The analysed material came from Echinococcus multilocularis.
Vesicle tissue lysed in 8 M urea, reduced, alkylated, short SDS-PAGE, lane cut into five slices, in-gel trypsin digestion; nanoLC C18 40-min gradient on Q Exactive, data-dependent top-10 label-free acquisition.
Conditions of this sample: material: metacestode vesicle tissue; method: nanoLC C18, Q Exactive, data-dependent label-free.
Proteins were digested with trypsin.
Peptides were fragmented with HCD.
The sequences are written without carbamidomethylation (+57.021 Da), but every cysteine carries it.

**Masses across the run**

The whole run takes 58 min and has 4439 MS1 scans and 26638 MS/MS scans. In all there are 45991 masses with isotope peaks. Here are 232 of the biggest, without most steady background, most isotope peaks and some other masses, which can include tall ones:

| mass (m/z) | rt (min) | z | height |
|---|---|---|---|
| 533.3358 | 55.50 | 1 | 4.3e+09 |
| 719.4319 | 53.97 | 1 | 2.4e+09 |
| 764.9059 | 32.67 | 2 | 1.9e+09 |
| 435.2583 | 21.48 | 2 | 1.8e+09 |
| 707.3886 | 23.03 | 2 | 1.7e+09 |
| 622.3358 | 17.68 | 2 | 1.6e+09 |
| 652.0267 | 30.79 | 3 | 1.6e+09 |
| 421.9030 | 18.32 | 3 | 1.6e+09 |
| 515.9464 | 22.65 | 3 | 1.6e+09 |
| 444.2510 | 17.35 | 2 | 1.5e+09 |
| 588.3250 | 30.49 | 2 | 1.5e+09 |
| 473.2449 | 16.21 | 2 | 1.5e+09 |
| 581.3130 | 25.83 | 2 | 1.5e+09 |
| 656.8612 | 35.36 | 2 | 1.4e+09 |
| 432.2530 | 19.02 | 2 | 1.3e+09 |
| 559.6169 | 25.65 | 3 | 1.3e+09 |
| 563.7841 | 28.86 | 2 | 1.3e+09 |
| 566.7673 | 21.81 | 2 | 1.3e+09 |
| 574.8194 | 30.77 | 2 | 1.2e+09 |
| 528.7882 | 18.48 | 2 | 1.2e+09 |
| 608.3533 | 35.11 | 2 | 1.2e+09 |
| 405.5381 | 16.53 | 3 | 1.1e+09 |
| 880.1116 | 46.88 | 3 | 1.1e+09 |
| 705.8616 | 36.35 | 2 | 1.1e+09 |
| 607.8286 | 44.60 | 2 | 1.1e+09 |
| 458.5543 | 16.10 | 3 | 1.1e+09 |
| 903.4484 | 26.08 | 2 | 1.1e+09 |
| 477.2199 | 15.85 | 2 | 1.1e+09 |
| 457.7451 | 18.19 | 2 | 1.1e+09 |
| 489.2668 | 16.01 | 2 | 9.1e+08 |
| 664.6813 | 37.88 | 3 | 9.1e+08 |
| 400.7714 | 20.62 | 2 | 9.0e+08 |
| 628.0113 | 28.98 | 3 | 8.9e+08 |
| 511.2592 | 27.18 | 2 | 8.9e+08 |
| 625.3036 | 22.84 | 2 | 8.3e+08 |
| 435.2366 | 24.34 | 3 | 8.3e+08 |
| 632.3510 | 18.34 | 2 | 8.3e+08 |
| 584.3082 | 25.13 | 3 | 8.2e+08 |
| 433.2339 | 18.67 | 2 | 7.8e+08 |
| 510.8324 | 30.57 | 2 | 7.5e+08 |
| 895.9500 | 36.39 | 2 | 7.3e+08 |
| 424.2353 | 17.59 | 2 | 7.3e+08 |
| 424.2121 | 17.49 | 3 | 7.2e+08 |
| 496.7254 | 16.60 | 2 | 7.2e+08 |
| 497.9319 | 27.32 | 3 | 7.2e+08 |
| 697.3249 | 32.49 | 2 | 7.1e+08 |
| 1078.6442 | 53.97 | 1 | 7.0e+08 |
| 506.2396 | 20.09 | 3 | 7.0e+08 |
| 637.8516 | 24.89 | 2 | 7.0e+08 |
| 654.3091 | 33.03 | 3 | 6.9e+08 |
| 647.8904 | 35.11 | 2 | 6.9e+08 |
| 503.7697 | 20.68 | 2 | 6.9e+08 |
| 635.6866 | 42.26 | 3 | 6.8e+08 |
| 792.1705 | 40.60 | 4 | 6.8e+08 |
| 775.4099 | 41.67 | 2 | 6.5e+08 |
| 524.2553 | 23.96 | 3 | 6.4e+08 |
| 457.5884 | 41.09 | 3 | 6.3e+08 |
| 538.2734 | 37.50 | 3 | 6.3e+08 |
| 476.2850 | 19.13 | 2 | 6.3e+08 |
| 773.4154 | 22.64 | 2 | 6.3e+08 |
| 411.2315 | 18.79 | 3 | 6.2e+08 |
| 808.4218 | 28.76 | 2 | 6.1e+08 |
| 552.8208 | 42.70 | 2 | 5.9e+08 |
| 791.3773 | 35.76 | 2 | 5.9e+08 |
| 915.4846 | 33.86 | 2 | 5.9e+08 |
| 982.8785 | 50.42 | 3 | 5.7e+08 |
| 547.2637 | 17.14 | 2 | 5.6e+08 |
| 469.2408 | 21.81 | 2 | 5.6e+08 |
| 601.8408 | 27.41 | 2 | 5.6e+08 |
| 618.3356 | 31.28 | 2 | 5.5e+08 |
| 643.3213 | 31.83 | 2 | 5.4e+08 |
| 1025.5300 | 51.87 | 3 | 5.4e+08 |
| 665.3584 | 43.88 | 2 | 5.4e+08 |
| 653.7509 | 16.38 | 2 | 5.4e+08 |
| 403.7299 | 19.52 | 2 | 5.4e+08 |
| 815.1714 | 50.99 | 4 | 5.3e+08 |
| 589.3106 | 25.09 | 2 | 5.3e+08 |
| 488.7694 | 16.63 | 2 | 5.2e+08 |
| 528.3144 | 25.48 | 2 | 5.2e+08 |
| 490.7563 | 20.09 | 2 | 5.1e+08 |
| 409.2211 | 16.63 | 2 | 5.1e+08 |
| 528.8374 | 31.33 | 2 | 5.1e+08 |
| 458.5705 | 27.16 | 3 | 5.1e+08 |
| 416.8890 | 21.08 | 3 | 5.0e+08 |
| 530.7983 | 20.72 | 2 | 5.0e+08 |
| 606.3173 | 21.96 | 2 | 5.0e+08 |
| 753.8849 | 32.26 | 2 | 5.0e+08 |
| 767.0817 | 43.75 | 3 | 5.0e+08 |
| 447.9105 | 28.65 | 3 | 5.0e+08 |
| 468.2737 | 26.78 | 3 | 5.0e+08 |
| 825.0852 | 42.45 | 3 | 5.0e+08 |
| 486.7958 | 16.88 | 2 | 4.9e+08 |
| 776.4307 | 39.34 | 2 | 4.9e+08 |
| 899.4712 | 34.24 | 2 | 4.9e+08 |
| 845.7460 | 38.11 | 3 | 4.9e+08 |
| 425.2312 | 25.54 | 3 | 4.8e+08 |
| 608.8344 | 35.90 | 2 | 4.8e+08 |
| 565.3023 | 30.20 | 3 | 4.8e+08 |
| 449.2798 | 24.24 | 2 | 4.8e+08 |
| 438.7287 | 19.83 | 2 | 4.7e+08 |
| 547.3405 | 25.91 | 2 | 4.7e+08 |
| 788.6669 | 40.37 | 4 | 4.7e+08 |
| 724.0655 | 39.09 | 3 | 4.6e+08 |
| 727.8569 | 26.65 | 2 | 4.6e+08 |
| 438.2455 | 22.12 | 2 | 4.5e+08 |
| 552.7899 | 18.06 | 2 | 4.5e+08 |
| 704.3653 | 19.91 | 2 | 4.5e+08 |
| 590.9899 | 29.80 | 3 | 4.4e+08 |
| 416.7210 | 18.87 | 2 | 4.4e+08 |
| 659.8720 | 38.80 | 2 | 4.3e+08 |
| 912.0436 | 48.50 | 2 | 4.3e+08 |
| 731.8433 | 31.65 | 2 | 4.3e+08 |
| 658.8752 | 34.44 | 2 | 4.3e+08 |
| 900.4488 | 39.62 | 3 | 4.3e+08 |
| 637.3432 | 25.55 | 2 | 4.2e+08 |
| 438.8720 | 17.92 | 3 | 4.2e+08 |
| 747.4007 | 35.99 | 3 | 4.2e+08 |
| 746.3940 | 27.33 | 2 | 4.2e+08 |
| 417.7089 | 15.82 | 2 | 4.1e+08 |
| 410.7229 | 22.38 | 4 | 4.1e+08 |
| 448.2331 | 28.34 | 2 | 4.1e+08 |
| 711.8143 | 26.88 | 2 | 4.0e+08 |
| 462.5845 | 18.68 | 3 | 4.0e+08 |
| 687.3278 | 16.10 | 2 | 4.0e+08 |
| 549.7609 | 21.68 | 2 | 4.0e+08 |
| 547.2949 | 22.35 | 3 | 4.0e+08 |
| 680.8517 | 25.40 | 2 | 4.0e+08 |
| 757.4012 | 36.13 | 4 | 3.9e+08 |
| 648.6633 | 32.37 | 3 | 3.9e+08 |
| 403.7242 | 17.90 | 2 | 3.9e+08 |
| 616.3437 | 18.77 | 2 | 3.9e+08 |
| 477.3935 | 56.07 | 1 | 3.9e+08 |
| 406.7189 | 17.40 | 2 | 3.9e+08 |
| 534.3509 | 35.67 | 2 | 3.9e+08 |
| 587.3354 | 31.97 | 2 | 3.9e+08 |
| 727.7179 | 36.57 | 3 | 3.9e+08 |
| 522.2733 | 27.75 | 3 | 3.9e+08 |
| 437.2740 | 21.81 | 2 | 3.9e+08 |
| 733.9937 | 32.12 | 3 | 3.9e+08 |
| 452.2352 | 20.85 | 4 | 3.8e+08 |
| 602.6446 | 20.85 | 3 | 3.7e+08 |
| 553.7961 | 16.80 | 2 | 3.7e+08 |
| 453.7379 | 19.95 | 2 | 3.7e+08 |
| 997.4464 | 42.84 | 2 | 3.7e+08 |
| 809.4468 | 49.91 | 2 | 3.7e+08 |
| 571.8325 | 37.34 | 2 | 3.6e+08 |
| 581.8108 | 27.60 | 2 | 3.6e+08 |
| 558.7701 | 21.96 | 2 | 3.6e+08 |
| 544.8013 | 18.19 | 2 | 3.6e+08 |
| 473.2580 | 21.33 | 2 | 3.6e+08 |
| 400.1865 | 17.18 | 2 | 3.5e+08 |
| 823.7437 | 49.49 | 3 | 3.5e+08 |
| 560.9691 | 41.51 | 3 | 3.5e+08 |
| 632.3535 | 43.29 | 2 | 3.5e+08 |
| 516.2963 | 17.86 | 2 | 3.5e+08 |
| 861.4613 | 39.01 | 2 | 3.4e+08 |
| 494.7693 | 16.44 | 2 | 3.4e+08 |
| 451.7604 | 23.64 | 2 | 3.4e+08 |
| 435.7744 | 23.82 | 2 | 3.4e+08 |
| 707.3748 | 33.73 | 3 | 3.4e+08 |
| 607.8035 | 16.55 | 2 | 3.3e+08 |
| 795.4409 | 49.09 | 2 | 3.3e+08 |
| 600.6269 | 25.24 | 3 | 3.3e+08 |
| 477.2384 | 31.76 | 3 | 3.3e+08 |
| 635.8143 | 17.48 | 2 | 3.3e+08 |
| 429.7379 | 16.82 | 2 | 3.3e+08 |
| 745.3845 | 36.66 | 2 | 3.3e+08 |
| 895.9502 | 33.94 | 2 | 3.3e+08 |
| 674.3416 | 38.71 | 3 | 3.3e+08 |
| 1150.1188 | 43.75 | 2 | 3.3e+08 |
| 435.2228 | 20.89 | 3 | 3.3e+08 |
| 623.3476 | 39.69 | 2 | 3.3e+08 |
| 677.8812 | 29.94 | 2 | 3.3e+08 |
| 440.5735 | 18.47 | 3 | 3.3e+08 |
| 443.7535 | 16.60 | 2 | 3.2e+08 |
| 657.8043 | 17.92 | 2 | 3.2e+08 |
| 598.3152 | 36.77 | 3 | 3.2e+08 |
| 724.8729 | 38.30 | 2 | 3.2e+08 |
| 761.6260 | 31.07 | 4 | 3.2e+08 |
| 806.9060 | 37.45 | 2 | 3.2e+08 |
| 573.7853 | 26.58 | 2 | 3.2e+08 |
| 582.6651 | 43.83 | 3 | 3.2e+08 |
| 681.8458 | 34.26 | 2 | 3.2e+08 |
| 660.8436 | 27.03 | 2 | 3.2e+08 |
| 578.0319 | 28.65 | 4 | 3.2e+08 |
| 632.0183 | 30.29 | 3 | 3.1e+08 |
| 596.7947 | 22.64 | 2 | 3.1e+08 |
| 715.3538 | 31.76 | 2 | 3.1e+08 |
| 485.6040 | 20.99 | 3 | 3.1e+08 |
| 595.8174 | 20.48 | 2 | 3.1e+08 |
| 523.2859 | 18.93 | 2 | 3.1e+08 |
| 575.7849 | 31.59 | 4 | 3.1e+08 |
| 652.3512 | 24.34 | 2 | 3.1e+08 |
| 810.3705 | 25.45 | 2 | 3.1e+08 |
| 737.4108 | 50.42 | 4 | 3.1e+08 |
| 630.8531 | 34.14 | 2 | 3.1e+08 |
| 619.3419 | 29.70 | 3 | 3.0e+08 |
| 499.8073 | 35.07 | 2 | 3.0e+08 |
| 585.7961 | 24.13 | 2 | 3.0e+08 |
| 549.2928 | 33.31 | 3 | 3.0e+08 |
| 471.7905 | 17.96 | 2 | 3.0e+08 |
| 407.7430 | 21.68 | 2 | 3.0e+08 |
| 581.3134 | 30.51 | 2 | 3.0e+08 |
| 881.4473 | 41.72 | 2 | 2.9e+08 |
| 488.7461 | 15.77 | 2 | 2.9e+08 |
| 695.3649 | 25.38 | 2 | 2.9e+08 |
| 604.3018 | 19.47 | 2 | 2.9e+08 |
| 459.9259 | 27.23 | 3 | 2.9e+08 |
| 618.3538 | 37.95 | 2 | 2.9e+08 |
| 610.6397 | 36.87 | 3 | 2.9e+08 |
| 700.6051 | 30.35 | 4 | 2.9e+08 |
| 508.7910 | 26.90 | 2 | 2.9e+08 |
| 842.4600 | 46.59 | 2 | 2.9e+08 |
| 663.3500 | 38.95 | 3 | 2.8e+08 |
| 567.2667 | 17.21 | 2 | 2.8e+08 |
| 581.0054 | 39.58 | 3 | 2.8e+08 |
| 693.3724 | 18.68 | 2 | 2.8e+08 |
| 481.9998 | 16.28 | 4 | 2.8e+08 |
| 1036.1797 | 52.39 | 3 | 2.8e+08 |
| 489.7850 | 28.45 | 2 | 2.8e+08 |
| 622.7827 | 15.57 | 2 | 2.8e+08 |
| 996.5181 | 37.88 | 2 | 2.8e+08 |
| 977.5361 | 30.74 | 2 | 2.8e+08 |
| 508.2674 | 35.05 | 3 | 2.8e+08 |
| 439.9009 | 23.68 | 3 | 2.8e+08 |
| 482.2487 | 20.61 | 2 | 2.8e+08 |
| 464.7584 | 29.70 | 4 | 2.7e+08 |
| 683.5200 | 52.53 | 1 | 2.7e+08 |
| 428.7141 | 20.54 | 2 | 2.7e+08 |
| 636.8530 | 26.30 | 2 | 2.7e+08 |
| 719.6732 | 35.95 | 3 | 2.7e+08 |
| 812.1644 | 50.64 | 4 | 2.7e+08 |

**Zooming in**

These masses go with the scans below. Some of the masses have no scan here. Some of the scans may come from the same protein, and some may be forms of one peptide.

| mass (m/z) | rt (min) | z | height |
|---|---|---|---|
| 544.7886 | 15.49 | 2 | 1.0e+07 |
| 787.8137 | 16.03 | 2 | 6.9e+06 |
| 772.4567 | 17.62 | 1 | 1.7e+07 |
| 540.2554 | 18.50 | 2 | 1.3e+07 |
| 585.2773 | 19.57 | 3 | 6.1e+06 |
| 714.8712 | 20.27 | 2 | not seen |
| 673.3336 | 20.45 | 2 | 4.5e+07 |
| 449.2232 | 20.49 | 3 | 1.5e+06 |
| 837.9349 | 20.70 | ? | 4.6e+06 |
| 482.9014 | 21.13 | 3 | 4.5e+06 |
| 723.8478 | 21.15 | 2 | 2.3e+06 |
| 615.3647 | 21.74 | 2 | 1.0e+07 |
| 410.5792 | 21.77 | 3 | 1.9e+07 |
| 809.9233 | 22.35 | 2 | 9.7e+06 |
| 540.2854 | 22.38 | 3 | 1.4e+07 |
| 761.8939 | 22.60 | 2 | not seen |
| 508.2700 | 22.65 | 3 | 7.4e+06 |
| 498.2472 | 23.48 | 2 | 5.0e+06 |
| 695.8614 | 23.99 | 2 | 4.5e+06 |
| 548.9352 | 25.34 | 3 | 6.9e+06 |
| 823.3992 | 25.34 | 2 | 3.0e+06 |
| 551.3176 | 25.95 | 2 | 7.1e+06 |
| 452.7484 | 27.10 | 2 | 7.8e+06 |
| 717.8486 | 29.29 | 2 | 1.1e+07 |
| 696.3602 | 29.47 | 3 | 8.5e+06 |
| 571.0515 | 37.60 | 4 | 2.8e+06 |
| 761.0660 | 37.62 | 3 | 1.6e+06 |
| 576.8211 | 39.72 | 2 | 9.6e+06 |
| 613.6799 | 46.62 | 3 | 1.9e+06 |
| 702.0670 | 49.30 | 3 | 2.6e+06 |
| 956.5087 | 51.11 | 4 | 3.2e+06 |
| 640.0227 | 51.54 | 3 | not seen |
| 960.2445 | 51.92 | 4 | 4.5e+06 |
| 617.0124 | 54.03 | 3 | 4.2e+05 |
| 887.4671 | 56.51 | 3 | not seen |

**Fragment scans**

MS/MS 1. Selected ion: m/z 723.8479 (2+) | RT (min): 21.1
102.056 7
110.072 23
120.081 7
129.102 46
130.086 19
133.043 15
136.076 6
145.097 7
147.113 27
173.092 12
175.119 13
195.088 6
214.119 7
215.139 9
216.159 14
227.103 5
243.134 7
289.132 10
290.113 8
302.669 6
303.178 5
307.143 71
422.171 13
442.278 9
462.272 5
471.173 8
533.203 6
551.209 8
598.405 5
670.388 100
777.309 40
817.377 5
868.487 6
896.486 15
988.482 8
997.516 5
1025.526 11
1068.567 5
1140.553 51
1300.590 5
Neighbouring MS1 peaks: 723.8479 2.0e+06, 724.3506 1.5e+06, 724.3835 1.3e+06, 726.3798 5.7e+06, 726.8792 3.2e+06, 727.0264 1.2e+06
Interpretation: TALRIDPEEDCK
Confidence: 0.99
Source protein: Thyroid hormone receptor interactor 10 (EmuJ_000125900, A0A087VYS2)
What each peak is:
b6 670.39
y2 307.14
b10 1140.55
y1-H2O 129.10
y6 777.31
y1 147.11
y1-NH3 130.09
b8 896.49
Imm-C(cam) 133.04
y3 422.17
b2 173.09
b9 1025.53
y2-H2O 289.13
b4 442.28
int(DPEE) 471.17
y4 551.21
y2-NH3 290.11
a2 145.10
Imm-E 102.06
a8 868.49
y4-H2O 533.20
int(PE) 227.10
b11 1300.59

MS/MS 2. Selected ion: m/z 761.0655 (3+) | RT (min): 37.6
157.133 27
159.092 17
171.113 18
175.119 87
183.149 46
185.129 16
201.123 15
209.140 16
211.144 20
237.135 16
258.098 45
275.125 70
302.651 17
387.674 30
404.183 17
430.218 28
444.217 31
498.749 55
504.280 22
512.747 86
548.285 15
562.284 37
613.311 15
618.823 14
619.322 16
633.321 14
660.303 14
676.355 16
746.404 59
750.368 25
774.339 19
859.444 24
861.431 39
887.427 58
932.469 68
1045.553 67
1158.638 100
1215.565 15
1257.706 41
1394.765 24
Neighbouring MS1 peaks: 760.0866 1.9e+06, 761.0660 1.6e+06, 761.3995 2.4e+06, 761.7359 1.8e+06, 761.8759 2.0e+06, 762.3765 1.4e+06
Interpretation: HHFTHNIHVLLADLETIDR
Confidence: 0.99
Source protein: Thyroid hormone receptor interactor 10 (EmuJ_000125900, A0A087VYS2)
What each peak is:
y10 1158.64
y1 175.12
b8 2+ 512.75
b2 275.13
y8 932.47
y9 1045.55
y6 746.40
b7 887.43
y11 1257.71
y7 861.43
b9 2+ 562.28
b7 2+ 444.22
b6 2+ 387.67
int(LA-CO) 157.13
y12 1394.77
y4 504.28
b6 774.34
b3-H2O 404.18
int(LA) 185.13
int(HV) 237.14
int(HV-CO) 209.14
b10 2+ isotope 619.32
b10 2+ 618.82
y5 633.32
b5 660.30

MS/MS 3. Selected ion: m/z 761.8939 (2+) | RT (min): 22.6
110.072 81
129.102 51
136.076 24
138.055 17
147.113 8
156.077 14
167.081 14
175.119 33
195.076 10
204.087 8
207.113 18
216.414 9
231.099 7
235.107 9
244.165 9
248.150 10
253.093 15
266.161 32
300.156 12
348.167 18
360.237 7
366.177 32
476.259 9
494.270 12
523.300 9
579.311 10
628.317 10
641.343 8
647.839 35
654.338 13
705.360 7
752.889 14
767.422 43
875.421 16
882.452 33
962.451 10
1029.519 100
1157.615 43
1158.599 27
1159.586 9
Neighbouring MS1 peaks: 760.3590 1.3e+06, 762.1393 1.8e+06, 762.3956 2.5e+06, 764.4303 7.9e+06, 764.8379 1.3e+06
Interpretation: LDHKFDLMYGKR
Confidence: 0.99
Source protein: Tubulin alpha chain (EmuJ_000886400, A0A068YD59)
What each peak is:
y8 1029.52
Imm-H 110.07
y9 1157.62
y6 767.42
y10 2+ 647.84
y7 882.45
y1 175.12
b3 366.18
int(HK) 266.16
Imm-Y 136.08
b3-H2O 348.17
int(DH) 253.09
prec-H2O 2+ 752.89
y5 654.34
b4 494.27
y9 2+ 579.31
y4 523.30
b4-H2O 476.26
b5 641.34
y11 2+ 705.36
y3 360.24

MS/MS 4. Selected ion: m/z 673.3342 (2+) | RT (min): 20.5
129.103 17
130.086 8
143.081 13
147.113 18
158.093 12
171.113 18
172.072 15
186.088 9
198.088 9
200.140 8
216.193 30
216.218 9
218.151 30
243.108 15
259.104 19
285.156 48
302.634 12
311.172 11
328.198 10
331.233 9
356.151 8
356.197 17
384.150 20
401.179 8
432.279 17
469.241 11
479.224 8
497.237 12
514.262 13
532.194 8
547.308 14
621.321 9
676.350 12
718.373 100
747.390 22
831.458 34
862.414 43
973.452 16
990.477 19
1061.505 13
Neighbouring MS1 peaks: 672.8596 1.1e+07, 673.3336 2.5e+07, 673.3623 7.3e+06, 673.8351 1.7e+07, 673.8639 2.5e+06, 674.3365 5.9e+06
Interpretation: LGNAQDAEDTIAK
Confidence: 0.99
Source protein: Thyroid hormone receptor interactor 10 (EmuJ_000125900, A0A087VYS2)
What each peak is:
b3 285.16
y8 862.41
y2 218.15
y7 747.39
y9 990.48
b2 171.11
y1 147.11
y4 432.28
y1-H2O 129.10
b4 356.20
y9-NH3 973.45
int(GNA) 243.11
int(GN) 172.07
y5 547.31
y10 1061.51
y6 676.35
int(NA-CO) 158.09
a4 328.20
y3 331.23
int(NA) 186.09
y1-NH3 130.09
y2-H2O 200.14

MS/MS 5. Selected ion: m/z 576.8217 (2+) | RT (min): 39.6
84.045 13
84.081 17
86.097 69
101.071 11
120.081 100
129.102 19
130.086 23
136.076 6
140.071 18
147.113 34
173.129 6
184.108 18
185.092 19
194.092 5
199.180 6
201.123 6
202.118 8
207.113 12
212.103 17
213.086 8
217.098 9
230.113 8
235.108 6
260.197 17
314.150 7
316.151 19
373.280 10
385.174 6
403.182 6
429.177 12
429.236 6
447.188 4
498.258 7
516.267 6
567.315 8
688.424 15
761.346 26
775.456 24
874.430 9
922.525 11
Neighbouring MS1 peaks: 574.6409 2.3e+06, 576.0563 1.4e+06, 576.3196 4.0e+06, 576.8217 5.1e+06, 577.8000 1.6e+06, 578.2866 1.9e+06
Interpretation: QTFSLSDLIK picked at isotope +1
Confidence: 0.99
Source protein: Thyroid hormone receptor interactor 10 (EmuJ_000125900, A0A087VYS2)
What each peak is:
Imm-F 120.08
Imm-L/I 86.10
y1 147.11
b7-H2O 761.35
y7 775.46
y1-NH3 130.09
y1-H2O 129.10
int(LSD) 316.15
b2-H2O 212.10
y2 260.20
Imm-K-NH3 84.08
y6 688.42
Imm-Q-NH3 84.05
int(FS-CO) 207.11
y8 922.53
a1 101.07
y3 373.28
b8-H2O 874.43
int(FS-H2O) 217.10
prec-H2O 2+ 567.32
a2 202.12
b2 230.11
b2-NH3 213.09
int(LSDL) 429.24
int(SL-CO) 173.13
int(FS) 235.11
int(SL) 201.12
int(SLSD) 403.18
b4-NH3 447.19

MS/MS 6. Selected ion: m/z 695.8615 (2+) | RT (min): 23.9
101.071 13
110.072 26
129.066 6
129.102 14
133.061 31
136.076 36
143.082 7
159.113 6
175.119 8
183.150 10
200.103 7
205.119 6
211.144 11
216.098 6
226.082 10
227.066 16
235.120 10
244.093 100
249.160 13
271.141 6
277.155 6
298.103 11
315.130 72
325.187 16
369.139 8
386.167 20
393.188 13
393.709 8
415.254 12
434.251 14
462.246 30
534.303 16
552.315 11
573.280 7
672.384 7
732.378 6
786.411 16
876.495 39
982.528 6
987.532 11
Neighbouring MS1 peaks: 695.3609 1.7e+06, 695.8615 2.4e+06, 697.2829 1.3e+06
Interpretation: DQAAQPVQHPISV picked at isotope +1
Confidence: 0.99
Source protein: Expressed conserved protein (EmuJ_000412400, A0A068Y3D4)
What each peak is:
b2 244.09
b3 315.13
y8 876.50
int(PVQH) 462.25
Imm-H 110.07
b4 386.17
int(QPV) 325.19
y5-H2O 534.30
b2-NH3 227.07
Imm-Q 101.07
y4 415.25
y9-NH3 987.53
b3-NH3 298.10
int(PI) 211.14
y5 552.32
b2-H2O 226.08
int(PI-CO) 183.15
int(HP) 235.12
b4-NH3 369.14
int(PVQHPI) 672.38
int(AA) 143.08
int(QA) 200.10
a2 216.10
int(QAA) 271.14
y2 205.12

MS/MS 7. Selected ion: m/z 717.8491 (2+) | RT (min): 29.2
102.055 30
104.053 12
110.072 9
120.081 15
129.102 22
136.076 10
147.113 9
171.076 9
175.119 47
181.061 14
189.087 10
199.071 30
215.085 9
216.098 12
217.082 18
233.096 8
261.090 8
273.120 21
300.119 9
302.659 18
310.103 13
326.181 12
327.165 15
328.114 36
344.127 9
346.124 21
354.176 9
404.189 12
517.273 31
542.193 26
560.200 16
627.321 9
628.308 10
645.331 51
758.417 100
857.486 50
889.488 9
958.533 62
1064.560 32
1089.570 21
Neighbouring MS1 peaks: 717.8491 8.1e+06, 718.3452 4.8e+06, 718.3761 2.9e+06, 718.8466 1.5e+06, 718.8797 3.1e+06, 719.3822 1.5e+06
Interpretation: ESEMTVIQLNDR
Confidence: 0.99
Source protein: Thyroid hormone receptor interactor 10 (EmuJ_000125900, A0A087VYS2)
What each peak is:
y6 758.42
y8 958.53
y5 645.33
y7 857.49
y1 175.12
b3-H2O 328.11
y4 517.27
b2-H2O 199.07
a1 102.06
y9 1089.57
y2-NH3 273.12
b3 346.12
b2 217.08
b5-H2O 560.20
y3 404.19
Imm-M 104.05
y5-NH3 628.31
a2 189.09
int(MT-H2O) 215.09
y5-H2O 627.32
int(EM) 261.09
int(MT) 233.10

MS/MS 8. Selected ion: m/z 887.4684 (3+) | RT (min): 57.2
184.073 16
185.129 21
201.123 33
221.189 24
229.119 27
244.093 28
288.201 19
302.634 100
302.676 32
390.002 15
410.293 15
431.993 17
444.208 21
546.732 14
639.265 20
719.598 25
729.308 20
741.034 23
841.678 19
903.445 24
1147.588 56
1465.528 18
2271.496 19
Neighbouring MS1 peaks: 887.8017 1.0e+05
Interpretation: no peptide assigned

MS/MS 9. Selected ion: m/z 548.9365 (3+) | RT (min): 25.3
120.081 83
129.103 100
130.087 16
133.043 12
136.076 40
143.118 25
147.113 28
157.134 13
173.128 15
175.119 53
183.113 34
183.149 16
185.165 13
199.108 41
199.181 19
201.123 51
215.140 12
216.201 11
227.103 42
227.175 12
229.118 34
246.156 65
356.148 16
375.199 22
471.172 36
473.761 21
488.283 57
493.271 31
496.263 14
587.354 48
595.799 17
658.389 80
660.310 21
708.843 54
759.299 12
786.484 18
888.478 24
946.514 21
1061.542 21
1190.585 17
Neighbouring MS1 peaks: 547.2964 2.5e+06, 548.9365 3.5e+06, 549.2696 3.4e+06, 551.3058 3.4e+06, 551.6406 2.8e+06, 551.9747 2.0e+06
Interpretation: IDPEEDCKAVLEAR
Confidence: 0.99
Source protein: Thyroid hormone receptor interactor 10 (EmuJ_000125900, A0A087VYS2)
What each peak is:
y6 658.39
y2 246.16
y4 488.28
y12 2+ 708.84
y1 175.12
a2 201.12
y5 587.35
int(PE) 227.10
int(PE-CO) 199.11
int(DPEE) 471.17
b2 229.12
y3 375.20
y8 946.51
y9 1061.54
y8 2+ 473.76
y7 786.48
y10 1190.59
y10 2+ 595.80
int(PEE) 356.15
Imm-C(cam) 133.04
int(PEEDCK) 759.30

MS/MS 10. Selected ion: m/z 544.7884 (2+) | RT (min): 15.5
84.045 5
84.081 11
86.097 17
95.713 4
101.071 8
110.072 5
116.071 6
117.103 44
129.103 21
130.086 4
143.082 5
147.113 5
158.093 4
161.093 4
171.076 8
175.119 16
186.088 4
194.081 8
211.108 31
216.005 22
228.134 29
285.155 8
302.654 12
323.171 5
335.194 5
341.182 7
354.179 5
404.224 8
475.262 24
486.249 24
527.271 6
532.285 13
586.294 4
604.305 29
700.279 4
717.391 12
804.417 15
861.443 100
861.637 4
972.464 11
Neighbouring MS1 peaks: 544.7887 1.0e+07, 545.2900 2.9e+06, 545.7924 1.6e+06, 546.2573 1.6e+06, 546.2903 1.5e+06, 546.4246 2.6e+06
Interpretation: VQGSIEATQR
Confidence: 0.99
Source protein: Thyroid hormone receptor interactor 10 (EmuJ_000125900, A0A087VYS2)
What each peak is:
y8 861.44
b2-NH3 211.11
b2 228.13
y5 604.31
y9-H2O 2+ 486.25
y4 475.26
Imm-L/I 86.10
y1 175.12
y7 804.42
y5 2+ 302.65
y6 717.39
Imm-Q 101.07
b3 285.16
y3 404.22
Imm-E-H2O 84.05
b4-H2O 354.18
y1-NH3 158.09
y5-H2O 586.29
int(QG) 186.09

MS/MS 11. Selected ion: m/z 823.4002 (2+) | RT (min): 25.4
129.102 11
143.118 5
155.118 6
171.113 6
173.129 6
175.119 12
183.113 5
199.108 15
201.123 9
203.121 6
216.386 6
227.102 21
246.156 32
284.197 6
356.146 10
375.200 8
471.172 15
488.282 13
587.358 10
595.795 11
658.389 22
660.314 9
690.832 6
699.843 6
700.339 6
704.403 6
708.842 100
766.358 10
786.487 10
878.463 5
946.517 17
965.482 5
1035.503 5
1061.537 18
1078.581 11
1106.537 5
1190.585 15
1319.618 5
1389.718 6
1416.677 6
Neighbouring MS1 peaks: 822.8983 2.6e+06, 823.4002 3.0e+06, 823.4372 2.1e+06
Interpretation: IDPEEDCKAVLEAR picked at isotope +1
Confidence: 0.99
Source protein: Thyroid hormone receptor interactor 10 (EmuJ_000125900, A0A087VYS2)
What each peak is:
y12 2+ 708.84
y2 246.16
y6 658.39
int(PE) 227.10
y9 1061.54
y8 946.52
int(DPEE) 471.17
int(PE-CO) 199.11
y10 1190.59
y4 488.28
y1 175.12
y10 2+ 595.80
int(PEE) 356.15
y7 786.49
y5 587.36
y13 2+ 766.36
a2 201.12
y11 2+ 660.31
y3 375.20
int(AVL) 284.20
int(AV) 171.11
y12-NH3 2+ 700.34
y12-H2O 2+ 699.84
y12 1416.68
int(AV-CO) 143.12
y11 1319.62

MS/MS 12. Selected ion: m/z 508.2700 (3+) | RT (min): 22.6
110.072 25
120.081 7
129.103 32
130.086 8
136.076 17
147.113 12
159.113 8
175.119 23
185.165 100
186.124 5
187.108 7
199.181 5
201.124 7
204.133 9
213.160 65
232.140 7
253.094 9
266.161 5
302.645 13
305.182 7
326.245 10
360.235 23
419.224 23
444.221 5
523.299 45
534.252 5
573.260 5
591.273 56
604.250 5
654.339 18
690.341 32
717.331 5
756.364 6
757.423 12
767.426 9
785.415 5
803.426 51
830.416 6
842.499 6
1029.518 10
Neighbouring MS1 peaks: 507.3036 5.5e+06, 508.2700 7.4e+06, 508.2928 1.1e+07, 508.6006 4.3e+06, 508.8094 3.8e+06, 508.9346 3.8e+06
The same neutral mass as scan 3, at another charge and at about the same time. Shared peaks include scan 3's y1, y3, y4, y5, y6 and y8.
Interpretation: LDHKFDLMYGKR
Confidence: 0.90
Source protein: Tubulin alpha chain (EmuJ_000886400, A0A068YD59)
What each peak is:
y4 523.30
Imm-H 110.07
y3 360.24
y1 175.12
y5 654.34
Imm-Y 136.08
y8 1029.52
y6 767.43
a2 201.12
Imm-F 120.08
b6 756.36

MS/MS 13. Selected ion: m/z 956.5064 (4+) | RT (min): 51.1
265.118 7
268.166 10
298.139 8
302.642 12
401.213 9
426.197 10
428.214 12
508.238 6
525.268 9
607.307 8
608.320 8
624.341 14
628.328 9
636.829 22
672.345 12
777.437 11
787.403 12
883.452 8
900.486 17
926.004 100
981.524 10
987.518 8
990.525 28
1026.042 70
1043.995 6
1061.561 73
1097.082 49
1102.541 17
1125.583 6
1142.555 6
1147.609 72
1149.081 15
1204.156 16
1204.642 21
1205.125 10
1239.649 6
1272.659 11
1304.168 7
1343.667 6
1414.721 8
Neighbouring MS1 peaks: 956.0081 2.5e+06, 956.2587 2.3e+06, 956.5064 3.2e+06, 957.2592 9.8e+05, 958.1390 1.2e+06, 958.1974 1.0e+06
Interpretation: VVDNPVYLSDLGAAITAAAEPAELQAVLEETRIPER picked at isotope +2
Confidence: 0.99
Source protein: Lon protease homolog, mitochondrial (EmuJ_000324100, A0A068Y1B0)
What each peak is:
y16 2+ 926.00
y19 2+ 1061.56
y21 2+ 1147.61
y18 2+ 1026.04
y20 2+ 1097.08
y17 2+ 990.53
b8 900.49
b10 1102.54
y22 2+ 1204.16
b6 624.34
b4 428.21
b7 787.40
y13 2+ 777.44
b12 1272.66
y17-H2O 2+ 981.52
int(VDNP) 426.20
b5 525.27
y3 401.21
b9 987.52
b14 1414.72
b8-NH3 883.45
int(AEP) 298.14
b6-NH3 607.31
y23 2+ 1239.65
y9-NH3 1125.58
b5-NH3 508.24

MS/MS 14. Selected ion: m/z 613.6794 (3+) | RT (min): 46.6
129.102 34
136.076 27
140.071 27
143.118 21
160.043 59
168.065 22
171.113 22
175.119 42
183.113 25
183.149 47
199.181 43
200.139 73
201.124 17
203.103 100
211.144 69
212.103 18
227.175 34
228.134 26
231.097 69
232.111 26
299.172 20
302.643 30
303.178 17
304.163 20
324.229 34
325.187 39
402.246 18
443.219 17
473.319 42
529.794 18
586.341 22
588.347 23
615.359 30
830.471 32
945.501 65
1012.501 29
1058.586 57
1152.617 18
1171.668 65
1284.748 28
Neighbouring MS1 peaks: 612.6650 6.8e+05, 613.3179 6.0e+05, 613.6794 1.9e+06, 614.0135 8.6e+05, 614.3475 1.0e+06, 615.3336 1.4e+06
Interpretation: TENPLILIDEIDKLGR
Confidence: 0.99
Source protein: Lon protease homolog, mitochondrial (EmuJ_000324100, A0A068Y1B0)
What each peak is:
a2 203.10
b2 231.10
y8 945.50
y10 1171.67
y9 1058.59
y4 473.32
y1 175.12
int(NPL) 325.19
int(PLI) 324.23
y7 830.47
y11 1284.75
y5 588.35
y10 2+ 586.34
y9 2+ 529.79

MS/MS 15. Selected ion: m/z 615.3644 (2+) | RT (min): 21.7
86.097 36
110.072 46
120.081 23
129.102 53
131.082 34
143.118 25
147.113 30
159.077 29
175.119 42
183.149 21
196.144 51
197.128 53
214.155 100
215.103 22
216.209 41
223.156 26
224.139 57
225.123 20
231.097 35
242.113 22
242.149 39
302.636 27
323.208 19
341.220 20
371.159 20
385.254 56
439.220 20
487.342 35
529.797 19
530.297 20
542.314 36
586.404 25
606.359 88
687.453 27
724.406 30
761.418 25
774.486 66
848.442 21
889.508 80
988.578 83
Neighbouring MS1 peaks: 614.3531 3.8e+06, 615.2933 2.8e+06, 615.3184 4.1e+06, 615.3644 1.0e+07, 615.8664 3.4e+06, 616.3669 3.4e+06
Interpretation: QLVDSTVALRK
Confidence: 0.99
Source protein: Thyroid hormone receptor interactor 10 (EmuJ_000125900, A0A087VYS2)
What each peak is:
a2 214.16
prec-H2O 2+ 606.36
y9 988.58
y8 889.51
y7 774.49
b2-H2O 224.14
y1-H2O 129.10
b2 242.15
b10 2+ 542.31
Imm-L/I 86.10
y4 487.34
y1 147.11
y6 687.45
y5 586.40
int(VD) 215.10
b3 341.22
b2-NH3 225.12
b4-NH3 439.22
b3-H2O 323.21

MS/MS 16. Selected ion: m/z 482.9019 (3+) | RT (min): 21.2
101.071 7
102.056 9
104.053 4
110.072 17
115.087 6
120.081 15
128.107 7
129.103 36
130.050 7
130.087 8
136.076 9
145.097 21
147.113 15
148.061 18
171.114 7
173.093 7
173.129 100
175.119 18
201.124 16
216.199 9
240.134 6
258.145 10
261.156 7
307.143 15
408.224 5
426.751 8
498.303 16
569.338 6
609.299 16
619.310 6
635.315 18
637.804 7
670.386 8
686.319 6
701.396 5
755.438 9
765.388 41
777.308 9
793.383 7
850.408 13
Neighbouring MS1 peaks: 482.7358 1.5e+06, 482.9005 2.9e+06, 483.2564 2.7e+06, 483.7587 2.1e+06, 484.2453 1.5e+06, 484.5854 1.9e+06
Same neutral mass as scan 1, in a different charge state and at about the same time. The peaks in common include scan 1's b2, b6, y1, y2 and y6.
Interpretation: TALRIDPEEDCK
Confidence: 0.90
Source protein: Thyroid hormone receptor interactor 10 (EmuJ_000125900, A0A087VYS2)
What each peak is:
y1-H2O 129.10
a2 145.10
y1 147.11
y2 307.14
y6 777.31
Imm-E 102.06
b6 670.39
y1-NH3 130.09
y10 2+ 637.80
b2 173.09
Probably mixed in: IGSAPTFDR/2 at m/z 482.25, with b2 171.11, y1 175.12, b3 258.15, y5 635.32, y7 793.38, y8 850.41

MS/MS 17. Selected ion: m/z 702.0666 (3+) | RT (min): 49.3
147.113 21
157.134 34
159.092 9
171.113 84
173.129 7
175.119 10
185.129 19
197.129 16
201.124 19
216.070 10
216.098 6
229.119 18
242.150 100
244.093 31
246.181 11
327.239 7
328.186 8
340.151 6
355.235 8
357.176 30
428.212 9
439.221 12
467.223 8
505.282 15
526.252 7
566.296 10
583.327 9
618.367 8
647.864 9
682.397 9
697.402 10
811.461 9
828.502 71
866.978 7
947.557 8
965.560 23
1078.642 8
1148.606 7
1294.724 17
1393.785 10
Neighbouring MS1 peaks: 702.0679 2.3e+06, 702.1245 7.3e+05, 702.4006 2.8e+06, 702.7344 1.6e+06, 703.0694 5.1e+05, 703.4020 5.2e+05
Interpretation: GIALQDIVSELHPLIMQVK
Confidence: 0.99
Source protein: Replication factor C subunit 5 (EmuJ_000570600, A0A068Y7N1)
What each peak is:
b3 242.15
b2 171.11
y7 828.50
int(IA-CO) 157.13
int(QD) 244.09
int(LQD) 357.18
y8 965.56
y1 147.11
int(IA) 185.13
int(DI-CO) 201.12
int(DI) 229.12
y11 1294.72
y4 505.28
y2 246.18
y12 1393.79
y12 2+ 697.40
int(PLIMQ) 583.33
y11 2+ 647.86
int(PLIMQV) 682.40
int(ALQD) 428.21
y14 2+ 811.46
y9 1078.64
y5 618.37
int(SELH) 467.22
b4 355.24
int(DIV) 328.19
y15-NH3 2+ 866.98
a4 327.24
int(QD-CO) 216.10

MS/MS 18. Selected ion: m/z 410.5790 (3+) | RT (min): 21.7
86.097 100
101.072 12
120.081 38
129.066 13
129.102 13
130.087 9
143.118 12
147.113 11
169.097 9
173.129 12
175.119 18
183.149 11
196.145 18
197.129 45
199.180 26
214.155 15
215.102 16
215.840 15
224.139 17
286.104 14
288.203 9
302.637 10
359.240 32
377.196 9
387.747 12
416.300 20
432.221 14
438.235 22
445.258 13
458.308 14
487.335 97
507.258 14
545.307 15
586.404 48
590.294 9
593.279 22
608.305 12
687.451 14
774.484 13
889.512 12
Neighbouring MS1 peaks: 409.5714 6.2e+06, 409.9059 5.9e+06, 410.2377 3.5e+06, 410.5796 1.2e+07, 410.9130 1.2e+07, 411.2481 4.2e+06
Same neutral mass as scan 15, at another charge and at about the same time. The peaks in common include that scan's y1, y4, y5, y6, y7 and y8.
Interpretation: QLVDSTVALRK
Confidence: 0.99
Source protein: Thyroid hormone receptor interactor 10 (EmuJ_000125900, A0A087VYS2)
What each peak is:
Imm-L/I 86.10
y4 487.34
y5 586.40
b4-H2O 438.24
y3 416.30
b2-H2O 224.14
int(VD) 215.10
a2 214.16
y6 687.45
y7 774.48
y1-H2O 129.10
y8 2+ 445.26
a1 101.07
y7 2+ 387.75
y8 889.51
y1 147.11
y1-NH3 130.09

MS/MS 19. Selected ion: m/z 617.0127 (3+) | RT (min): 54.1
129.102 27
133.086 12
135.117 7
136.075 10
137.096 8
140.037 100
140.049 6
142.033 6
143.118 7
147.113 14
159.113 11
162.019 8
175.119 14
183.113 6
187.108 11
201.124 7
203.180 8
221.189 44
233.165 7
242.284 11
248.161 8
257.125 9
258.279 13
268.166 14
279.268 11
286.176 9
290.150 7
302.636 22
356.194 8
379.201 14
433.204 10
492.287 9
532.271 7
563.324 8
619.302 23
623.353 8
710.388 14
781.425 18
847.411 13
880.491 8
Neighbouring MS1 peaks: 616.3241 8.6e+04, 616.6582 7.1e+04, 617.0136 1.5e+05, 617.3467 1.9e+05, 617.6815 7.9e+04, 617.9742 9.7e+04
Interpretation: no peptide assigned

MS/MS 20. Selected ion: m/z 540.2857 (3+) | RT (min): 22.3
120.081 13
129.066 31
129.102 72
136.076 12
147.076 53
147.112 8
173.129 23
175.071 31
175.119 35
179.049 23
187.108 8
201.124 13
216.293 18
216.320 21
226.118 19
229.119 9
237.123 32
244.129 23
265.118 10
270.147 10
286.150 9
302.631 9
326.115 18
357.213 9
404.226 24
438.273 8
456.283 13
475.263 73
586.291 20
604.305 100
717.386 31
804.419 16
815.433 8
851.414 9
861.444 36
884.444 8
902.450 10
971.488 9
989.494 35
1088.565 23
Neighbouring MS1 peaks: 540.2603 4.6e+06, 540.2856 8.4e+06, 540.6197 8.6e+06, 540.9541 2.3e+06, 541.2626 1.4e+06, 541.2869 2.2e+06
Relative to scan 10, this peptide measures about 530.27 Da heavier. The peaks in common include that scan's y1, y3, y4, y5, y6, y7 and y8. Shifted by that mass: that scan's b3 to 815.43 (b8 here).
Interpretation: SSLDKVQGSIEATQR
Confidence: 0.99
Source protein: Thyroid hormone receptor interactor 10 (EmuJ_000125900, A0A087VYS2)
What each peak is:
y5 604.31
y4 475.26
a2 147.08
y8 861.44
y9 989.49
y1 175.12
y6 717.39
b2 175.07
y3 404.23
int(SL-CO) 173.13
y10 1088.57
int(DK) 244.13
y5-H2O 586.29
y7 804.42
int(LDKV) 456.28
int(SL) 201.12
b3-H2O 270.15
b9 902.45
int(LD) 229.12
y2-NH3 286.15
y9-H2O 971.49
int(LDK) 357.21
b8 815.43
b9-H2O 884.44

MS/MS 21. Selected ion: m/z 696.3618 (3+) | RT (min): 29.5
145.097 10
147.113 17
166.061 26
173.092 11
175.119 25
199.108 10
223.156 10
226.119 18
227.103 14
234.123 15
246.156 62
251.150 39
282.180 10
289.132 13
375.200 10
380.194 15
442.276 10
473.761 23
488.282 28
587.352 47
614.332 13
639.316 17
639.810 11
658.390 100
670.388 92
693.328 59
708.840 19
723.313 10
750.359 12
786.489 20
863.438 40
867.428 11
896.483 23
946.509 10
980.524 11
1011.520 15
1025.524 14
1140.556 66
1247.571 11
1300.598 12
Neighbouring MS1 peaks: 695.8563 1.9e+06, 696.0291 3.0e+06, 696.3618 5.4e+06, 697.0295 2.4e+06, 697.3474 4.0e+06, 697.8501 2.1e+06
Interpretation: TALRIDPEEDCKAVLEAR picked at isotope +1
Confidence: 0.99
Source protein: Thyroid hormone receptor interactor 10 (EmuJ_000125900, A0A087VYS2)
What each peak is:
y6 658.39
b6 670.39
b10 1140.56
y2 246.16
y5 587.35
y4 488.28
y1 175.12
y8 2+ 473.76
b8 896.48
y7 786.49
y12 2+ 708.84
b9 1025.52
int(PE) 227.10
int(CK) 289.13
b13 2+ 750.36
b11 1300.60
b2 173.09
int(PE-CO) 199.11
y8 946.51
b4 442.28
y3 375.20
a2 145.10

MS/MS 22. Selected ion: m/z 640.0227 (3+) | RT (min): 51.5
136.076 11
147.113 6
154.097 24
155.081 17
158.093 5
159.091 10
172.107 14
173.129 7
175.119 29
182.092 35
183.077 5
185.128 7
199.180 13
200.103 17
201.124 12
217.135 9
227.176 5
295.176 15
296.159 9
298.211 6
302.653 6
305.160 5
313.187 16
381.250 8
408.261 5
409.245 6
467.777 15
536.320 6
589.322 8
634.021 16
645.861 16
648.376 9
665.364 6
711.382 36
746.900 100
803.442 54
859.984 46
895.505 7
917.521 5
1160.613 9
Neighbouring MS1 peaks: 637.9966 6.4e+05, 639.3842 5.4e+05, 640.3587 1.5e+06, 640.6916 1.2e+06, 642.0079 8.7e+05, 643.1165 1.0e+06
Interpretation: QALIAMINELRETIFR
Confidence: 0.99
Source protein: Expressed conserved protein (EmuJ_000412400, A0A068Y3D4)
What each peak is:
y12 2+ 746.90
y13 2+ 803.44
y14 2+ 859.98
y11 2+ 711.38
b2-H2O 182.09
y1 175.12
b2 200.10
prec-H2O 3+ 634.02
y10 2+ 645.86
b3 313.19
b3-H2O 295.18
y7 2+ 467.78
a2 172.11
int(LI-CO) 199.18
b3-NH3 296.16
y9-NH3 1160.61
y9 2+ 589.32
int(AL) 185.13
y15 2+ 895.51
b4-NH3 409.25
int(ALI) 298.21
y4 536.32
y5 665.36
y7-NH3 917.52
b4-H2O 408.26
b2-NH3 183.08
y2-NH3 305.16
int(LI) 227.18
y1-NH3 158.09

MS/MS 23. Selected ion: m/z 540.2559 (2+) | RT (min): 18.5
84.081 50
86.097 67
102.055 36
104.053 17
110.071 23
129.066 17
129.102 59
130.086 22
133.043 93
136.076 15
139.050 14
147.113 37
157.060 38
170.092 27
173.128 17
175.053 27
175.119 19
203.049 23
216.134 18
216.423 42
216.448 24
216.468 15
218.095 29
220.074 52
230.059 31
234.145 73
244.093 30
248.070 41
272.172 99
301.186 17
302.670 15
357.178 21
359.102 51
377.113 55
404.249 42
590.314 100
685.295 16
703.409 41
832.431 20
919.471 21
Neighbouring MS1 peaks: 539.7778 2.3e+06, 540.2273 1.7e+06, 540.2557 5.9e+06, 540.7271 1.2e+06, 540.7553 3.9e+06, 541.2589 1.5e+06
Interpretation: CSEIGEGLSK
Confidence: 0.99
Source protein: Thyroid hormone receptor interactor 10 (EmuJ_000125900, A0A087VYS2)
What each peak is:
y6 590.31
a1 133.04
y2 234.15
Imm-L/I 86.10
y1-H2O 129.10
b3 377.11
a2 220.07
b3-H2O 359.10
Imm-K-NH3 84.08
y4 404.25
b2 248.07
y1 147.11
Imm-E 102.06
b2-H2O 230.06
int(GEG) 244.09
y1-NH3 130.09
y9 919.47
int(IGEG) 357.18
y8 832.43
y2-H2O 216.13

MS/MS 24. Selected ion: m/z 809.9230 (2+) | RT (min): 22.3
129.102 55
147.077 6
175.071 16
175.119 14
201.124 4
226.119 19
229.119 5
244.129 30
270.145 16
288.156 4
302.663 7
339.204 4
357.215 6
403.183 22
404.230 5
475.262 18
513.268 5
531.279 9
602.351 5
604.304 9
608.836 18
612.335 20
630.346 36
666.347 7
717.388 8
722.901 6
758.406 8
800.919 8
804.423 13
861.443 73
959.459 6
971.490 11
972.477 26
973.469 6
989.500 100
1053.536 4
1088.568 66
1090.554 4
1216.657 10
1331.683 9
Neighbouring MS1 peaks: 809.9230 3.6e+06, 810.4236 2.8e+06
Same neutral mass as scan 20, in a different charge state and at about the same time. The peaks in common include that scan's y3, y4, y5, y6, y7, y8, y9 and y10.
Interpretation: SSLDKVQGSIEATQR
Confidence: 0.99
Source protein: Thyroid hormone receptor interactor 10 (EmuJ_000125900, A0A087VYS2)
What each peak is:
y9 989.50
y8 861.44
y10 1088.57
b6 630.35
int(DK) 244.13
y9-NH3 972.48
b4 403.18
b6-H2O 612.34
y11 2+ 608.84
y4 475.26
b2 175.07
b3-H2O 270.15
y1 175.12
y7 804.42
y9-H2O 971.49
y11 1216.66
y12 1331.68
y5 604.30
b5 531.28
prec-H2O 2+ 800.92
y6 717.39
b7 758.41
y12 2+ 666.35
a2 147.08
int(LDK) 357.22
y3 404.23
a6 602.35
int(LD) 229.12
b5-H2O 513.27
b3 288.16
int(SL) 201.12

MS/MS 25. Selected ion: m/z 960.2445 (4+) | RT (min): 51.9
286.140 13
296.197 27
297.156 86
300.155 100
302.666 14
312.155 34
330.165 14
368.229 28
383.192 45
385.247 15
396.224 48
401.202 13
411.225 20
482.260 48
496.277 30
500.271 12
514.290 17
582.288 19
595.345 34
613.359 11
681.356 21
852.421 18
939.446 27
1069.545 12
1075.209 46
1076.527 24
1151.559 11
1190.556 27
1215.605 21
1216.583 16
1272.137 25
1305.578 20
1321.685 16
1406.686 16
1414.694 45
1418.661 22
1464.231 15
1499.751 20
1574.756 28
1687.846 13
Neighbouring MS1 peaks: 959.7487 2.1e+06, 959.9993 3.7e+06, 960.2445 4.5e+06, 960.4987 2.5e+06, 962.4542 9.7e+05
Interpretation: LADLTVPQ(deam)AVGEVIEEELNKLGVLDNHSSEFNVTR picked at isotope +1
Confidence: 0.55
Competing matches: LADLTVPQAVGEVIEEELNKLGVLDNHSSEFNVTR picked at isotope +2 (prob. 0.35)
The 1 Da shift has two readings: isotope or deamidation.
Source protein: Lon protease homolog, mitochondrial (EmuJ_000324100, A0A068Y1B0)
What each peak is for the first candidate:
b3 300.16
y6 2+ 383.19
y25 2+ 1414.69
int(DLT-H2O) 312.16
b6-H2O 595.35
b5-H2O 496.28
y14 1574.76
y8 939.45
y10 1190.56
y22 2+ 1272.14
y9 1076.53
y12 1418.66
y21 2+ 1215.61
y27 2+ 1499.75
y11 1305.58
y7 852.42
b5 514.29
y23 2+ 1321.69
y26 2+ 1464.23
int(DLT) 330.17
int(VGE) 286.14
int(ADLT) 401.20
y15 1687.85
b6 613.36

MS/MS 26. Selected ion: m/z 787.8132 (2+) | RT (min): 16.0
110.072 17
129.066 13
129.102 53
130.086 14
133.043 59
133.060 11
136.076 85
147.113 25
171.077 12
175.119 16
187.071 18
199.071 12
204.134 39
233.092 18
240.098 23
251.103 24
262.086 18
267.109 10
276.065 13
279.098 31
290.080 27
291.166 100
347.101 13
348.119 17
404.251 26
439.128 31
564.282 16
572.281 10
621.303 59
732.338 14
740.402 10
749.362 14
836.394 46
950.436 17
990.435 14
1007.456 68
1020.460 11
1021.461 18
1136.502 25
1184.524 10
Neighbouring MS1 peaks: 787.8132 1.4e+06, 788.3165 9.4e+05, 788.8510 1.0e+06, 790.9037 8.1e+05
Interpretation: YDCEGNSQGCISGK
Confidence: 0.99
Source protein: Thyroid hormone receptor interactor 10 (EmuJ_000125900, A0A087VYS2)
What each peak is:
y3 291.17
Imm-Y 136.08
y10 1007.46
y6 621.30
Imm-C(cam) 133.04
y1-H2O 129.10
y8 836.39
y2 204.13
b2 279.10
b3 439.13
int(CE) 290.08
y4 404.25
y1 147.11
y11 1136.50
a2 251.10
int(EG) 187.07
int(CE-CO) 262.09
y9 950.44
y5 564.28
y7-NH3 732.34
y10-NH3 990.44
y7 749.36
y1-NH3 130.09
int(CEG) 347.10
int(DC) 276.07

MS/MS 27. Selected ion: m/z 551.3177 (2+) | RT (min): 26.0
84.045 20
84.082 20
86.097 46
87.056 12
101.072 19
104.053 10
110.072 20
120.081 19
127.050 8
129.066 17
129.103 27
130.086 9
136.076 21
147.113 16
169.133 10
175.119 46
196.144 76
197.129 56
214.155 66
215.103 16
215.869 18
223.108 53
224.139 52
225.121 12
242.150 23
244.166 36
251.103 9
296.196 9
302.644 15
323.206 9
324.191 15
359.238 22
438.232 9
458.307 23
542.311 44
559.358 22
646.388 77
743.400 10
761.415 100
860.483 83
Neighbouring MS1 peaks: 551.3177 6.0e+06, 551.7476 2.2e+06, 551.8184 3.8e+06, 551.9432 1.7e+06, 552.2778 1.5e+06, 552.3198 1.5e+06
Relative to scan 15, the neutral mass is about 128.09 Da lighter. The peaks in common include scan 15's b2. Shifted by that mass: that scan's y4 to 359.24 (y3 here), y5 to 458.31 (y4 here), y6 to 559.36 (y5 here), y7 to 646.39 (y6 here), y8 to 761.42 (y7 here).
Interpretation: QLVDSTVALR
Confidence: 0.99
Source protein: Thyroid hormone receptor interactor 10 (EmuJ_000125900, A0A087VYS2)
What each peak is:
y7 761.42
y8 860.48
y6 646.39
a2 214.16
b2-H2O 224.14
Imm-L/I 86.10
y1 175.12
prec-H2O 2+ 542.31
y4 458.31
b2 242.15
y3 359.24
y5 559.36
Imm-Q-NH3 84.05
a1 101.07
int(VD) 215.10
b3-NH3 324.19
b2-NH3 225.12
b7 743.40
b4-H2O 438.23
b3-H2O 323.21

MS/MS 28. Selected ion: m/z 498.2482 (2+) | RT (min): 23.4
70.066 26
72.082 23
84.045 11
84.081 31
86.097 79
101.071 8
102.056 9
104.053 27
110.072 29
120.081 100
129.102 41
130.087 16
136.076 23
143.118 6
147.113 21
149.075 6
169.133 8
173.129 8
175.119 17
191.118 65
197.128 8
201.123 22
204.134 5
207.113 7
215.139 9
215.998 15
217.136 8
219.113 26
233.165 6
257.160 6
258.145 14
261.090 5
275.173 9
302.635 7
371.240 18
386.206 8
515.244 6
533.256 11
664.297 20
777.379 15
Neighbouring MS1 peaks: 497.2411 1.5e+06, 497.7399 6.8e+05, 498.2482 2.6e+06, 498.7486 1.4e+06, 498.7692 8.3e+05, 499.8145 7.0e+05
Interpretation: AFLMEEQK
Confidence: 0.99
Source protein: Large ribosomal subunit protein eL34 (A0A068Y3E3)
What each peak is:
Imm-F 120.08
Imm-L/I 86.10
a2 191.12
y1-H2O 129.10
Imm-K-NH3 84.08
Imm-M 104.05
b2 219.11
y1 147.11
y5 664.30
y1-NH3 130.09
y6 777.38
y2-NH3 258.15
Imm-E-H2O 84.05
y4 533.26
y2 275.17
Imm-E 102.06
y3-H2O 386.21
Imm-Q 101.07
y4-H2O 515.24
y2-H2O 257.16
int(ME) 261.09

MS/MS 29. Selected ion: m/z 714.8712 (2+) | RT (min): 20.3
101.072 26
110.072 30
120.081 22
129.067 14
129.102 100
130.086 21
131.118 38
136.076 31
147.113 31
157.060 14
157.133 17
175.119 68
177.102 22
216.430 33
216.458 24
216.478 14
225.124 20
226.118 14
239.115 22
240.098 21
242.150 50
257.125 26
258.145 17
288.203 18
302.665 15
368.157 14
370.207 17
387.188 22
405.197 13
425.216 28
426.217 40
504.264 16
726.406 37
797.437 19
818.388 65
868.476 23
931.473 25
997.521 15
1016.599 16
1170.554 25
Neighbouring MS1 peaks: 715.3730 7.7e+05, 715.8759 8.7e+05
Interpretation: LQQQIGQEVEEK
Confidence: 0.99
Source protein: Lon protease homolog, mitochondrial (EmuJ_000324100, A0A068Y1B0)
What each peak is:
y1-H2O 129.10
y7 818.39
b2 242.15
y1 147.11
Imm-Q 101.07
y8 931.47
y10-NH3 1170.55
y3-H2O 387.19
y1-NH3 130.09
b2-NH3 225.12
y2-H2O 258.15
b3 370.21
y4 504.26
y3 405.20

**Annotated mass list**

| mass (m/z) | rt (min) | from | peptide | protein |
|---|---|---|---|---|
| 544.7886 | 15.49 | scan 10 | VQGSIEATQR | Thyroid hormone receptor interactor 10 (A0A087VYS2) |
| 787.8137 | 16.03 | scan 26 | YDCEGNSQGCISGK | Thyroid hormone receptor interactor 10 (A0A087VYS2) |
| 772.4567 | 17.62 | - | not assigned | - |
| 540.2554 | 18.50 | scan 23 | CSEIGEGLSK | Thyroid hormone receptor interactor 10 (A0A087VYS2) |
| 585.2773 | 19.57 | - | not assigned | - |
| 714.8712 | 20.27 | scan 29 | LQQQIGQEVEEK | Lon protease homolog, mitochondrial (A0A068Y1B0) |
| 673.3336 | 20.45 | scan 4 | LGNAQDAEDTIAK | Thyroid hormone receptor interactor 10 (A0A087VYS2) |
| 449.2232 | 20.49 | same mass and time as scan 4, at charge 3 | LGNAQDAEDTIAK | Thyroid hormone receptor interactor 10 (A0A087VYS2) |
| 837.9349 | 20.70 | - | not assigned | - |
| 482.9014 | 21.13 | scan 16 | TALRIDPEEDCK | Thyroid hormone receptor interactor 10 (A0A087VYS2) |
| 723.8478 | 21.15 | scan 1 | TALRIDPEEDCK | Thyroid hormone receptor interactor 10 (A0A087VYS2) |
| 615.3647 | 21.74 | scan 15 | QLVDSTVALRK | Thyroid hormone receptor interactor 10 (A0A087VYS2) |
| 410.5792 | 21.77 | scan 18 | QLVDSTVALRK | Thyroid hormone receptor interactor 10 (A0A087VYS2) |
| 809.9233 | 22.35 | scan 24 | SSLDKVQGSIEATQR | Thyroid hormone receptor interactor 10 (A0A087VYS2) |
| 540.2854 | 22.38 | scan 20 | SSLDKVQGSIEATQR | Thyroid hormone receptor interactor 10 (A0A087VYS2) |
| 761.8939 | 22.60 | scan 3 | LDHKFDLMYGKR | Tubulin alpha chain (A0A068YD59) |
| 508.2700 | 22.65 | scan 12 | LDHKFDLMYGKR | Tubulin alpha chain (A0A068YD59) |
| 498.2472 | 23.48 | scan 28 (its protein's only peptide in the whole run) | AFLMEEQK | Large ribosomal subunit protein eL34 (A0A068Y3E3) (rests on one peptide) |
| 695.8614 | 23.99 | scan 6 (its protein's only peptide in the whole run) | DQAAQPVQHPISV picked at isotope +1 | Expressed conserved protein (A0A068Y3D4) (rests on one peptide) |
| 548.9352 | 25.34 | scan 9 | IDPEEDCKAVLEAR | Thyroid hormone receptor interactor 10 (A0A087VYS2) |
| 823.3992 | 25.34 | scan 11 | IDPEEDCKAVLEAR picked at isotope +1 | Thyroid hormone receptor interactor 10 (A0A087VYS2) |
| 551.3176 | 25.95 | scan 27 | QLVDSTVALR | Thyroid hormone receptor interactor 10 (A0A087VYS2) |
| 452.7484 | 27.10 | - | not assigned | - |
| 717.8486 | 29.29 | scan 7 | ESEMTVIQLNDR | Thyroid hormone receptor interactor 10 (A0A087VYS2) |
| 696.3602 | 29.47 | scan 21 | TALRIDPEEDCKAVLEAR picked at isotope +1 | Thyroid hormone receptor interactor 10 (A0A087VYS2) |
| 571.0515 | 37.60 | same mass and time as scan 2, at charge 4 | HHFTHNIHVLLADLETIDR | Thyroid hormone receptor interactor 10 (A0A087VYS2) |
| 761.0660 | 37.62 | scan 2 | HHFTHNIHVLLADLETIDR | Thyroid hormone receptor interactor 10 (A0A087VYS2) |
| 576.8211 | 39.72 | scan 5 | QTFSLSDLIK picked at isotope +1 | Thyroid hormone receptor interactor 10 (A0A087VYS2) |
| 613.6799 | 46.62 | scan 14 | TENPLILIDEIDKLGR | Lon protease homolog, mitochondrial (A0A068Y1B0) |
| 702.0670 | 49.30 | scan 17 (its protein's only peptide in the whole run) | GIALQDIVSELHPLIMQVK | Replication factor C subunit 5 (A0A068Y7N1) (rests on one peptide) |
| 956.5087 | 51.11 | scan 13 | VVDNPVYLSDLGAAITAAAEPAELQAVLEETRIPER picked at isotope +2 | Lon protease homolog, mitochondrial (A0A068Y1B0) |
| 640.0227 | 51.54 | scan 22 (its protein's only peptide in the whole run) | QALIAMINELRETIFR | Expressed conserved protein (A0A068Y3D4) (rests on one peptide) |
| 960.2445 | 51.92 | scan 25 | LADLTVPQ(deam)AVGEVIEEELNKLGVLDNHSSEFNVTR picked at isotope +1 (uncertain) | Lon protease homolog, mitochondrial (A0A068Y1B0) |
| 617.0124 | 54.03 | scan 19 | not assigned | - |
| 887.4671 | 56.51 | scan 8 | not assigned | - |

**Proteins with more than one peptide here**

- Scans 1, 2, 4, 5, 7, 9, 10, 11, 15, 16, 18, 20, 21, 23, 24, 26 and 27: 13 peptides of Thyroid hormone receptor interactor 10 (EmuJ_000125900, A0A087VYS2). These scans cover residues 206-224, 237-275, 360-371, 377-391, 402-414, 418-427 and 510-523 of its 539 residues.
- Scans 6 and 22: 2 peptides of Expressed conserved protein (EmuJ_000412400, A0A068Y3D4). These scans cover residues 85-100 and 111-123 of its 123 residues.
- Scans 13, 14, 25 and 29: 4 peptides of Lon protease homolog, mitochondrial (EmuJ_000324100, A0A068Y1B0). These scans cover residues 346-381, 398-409, 448-482 and 605-620 of its 995 residues.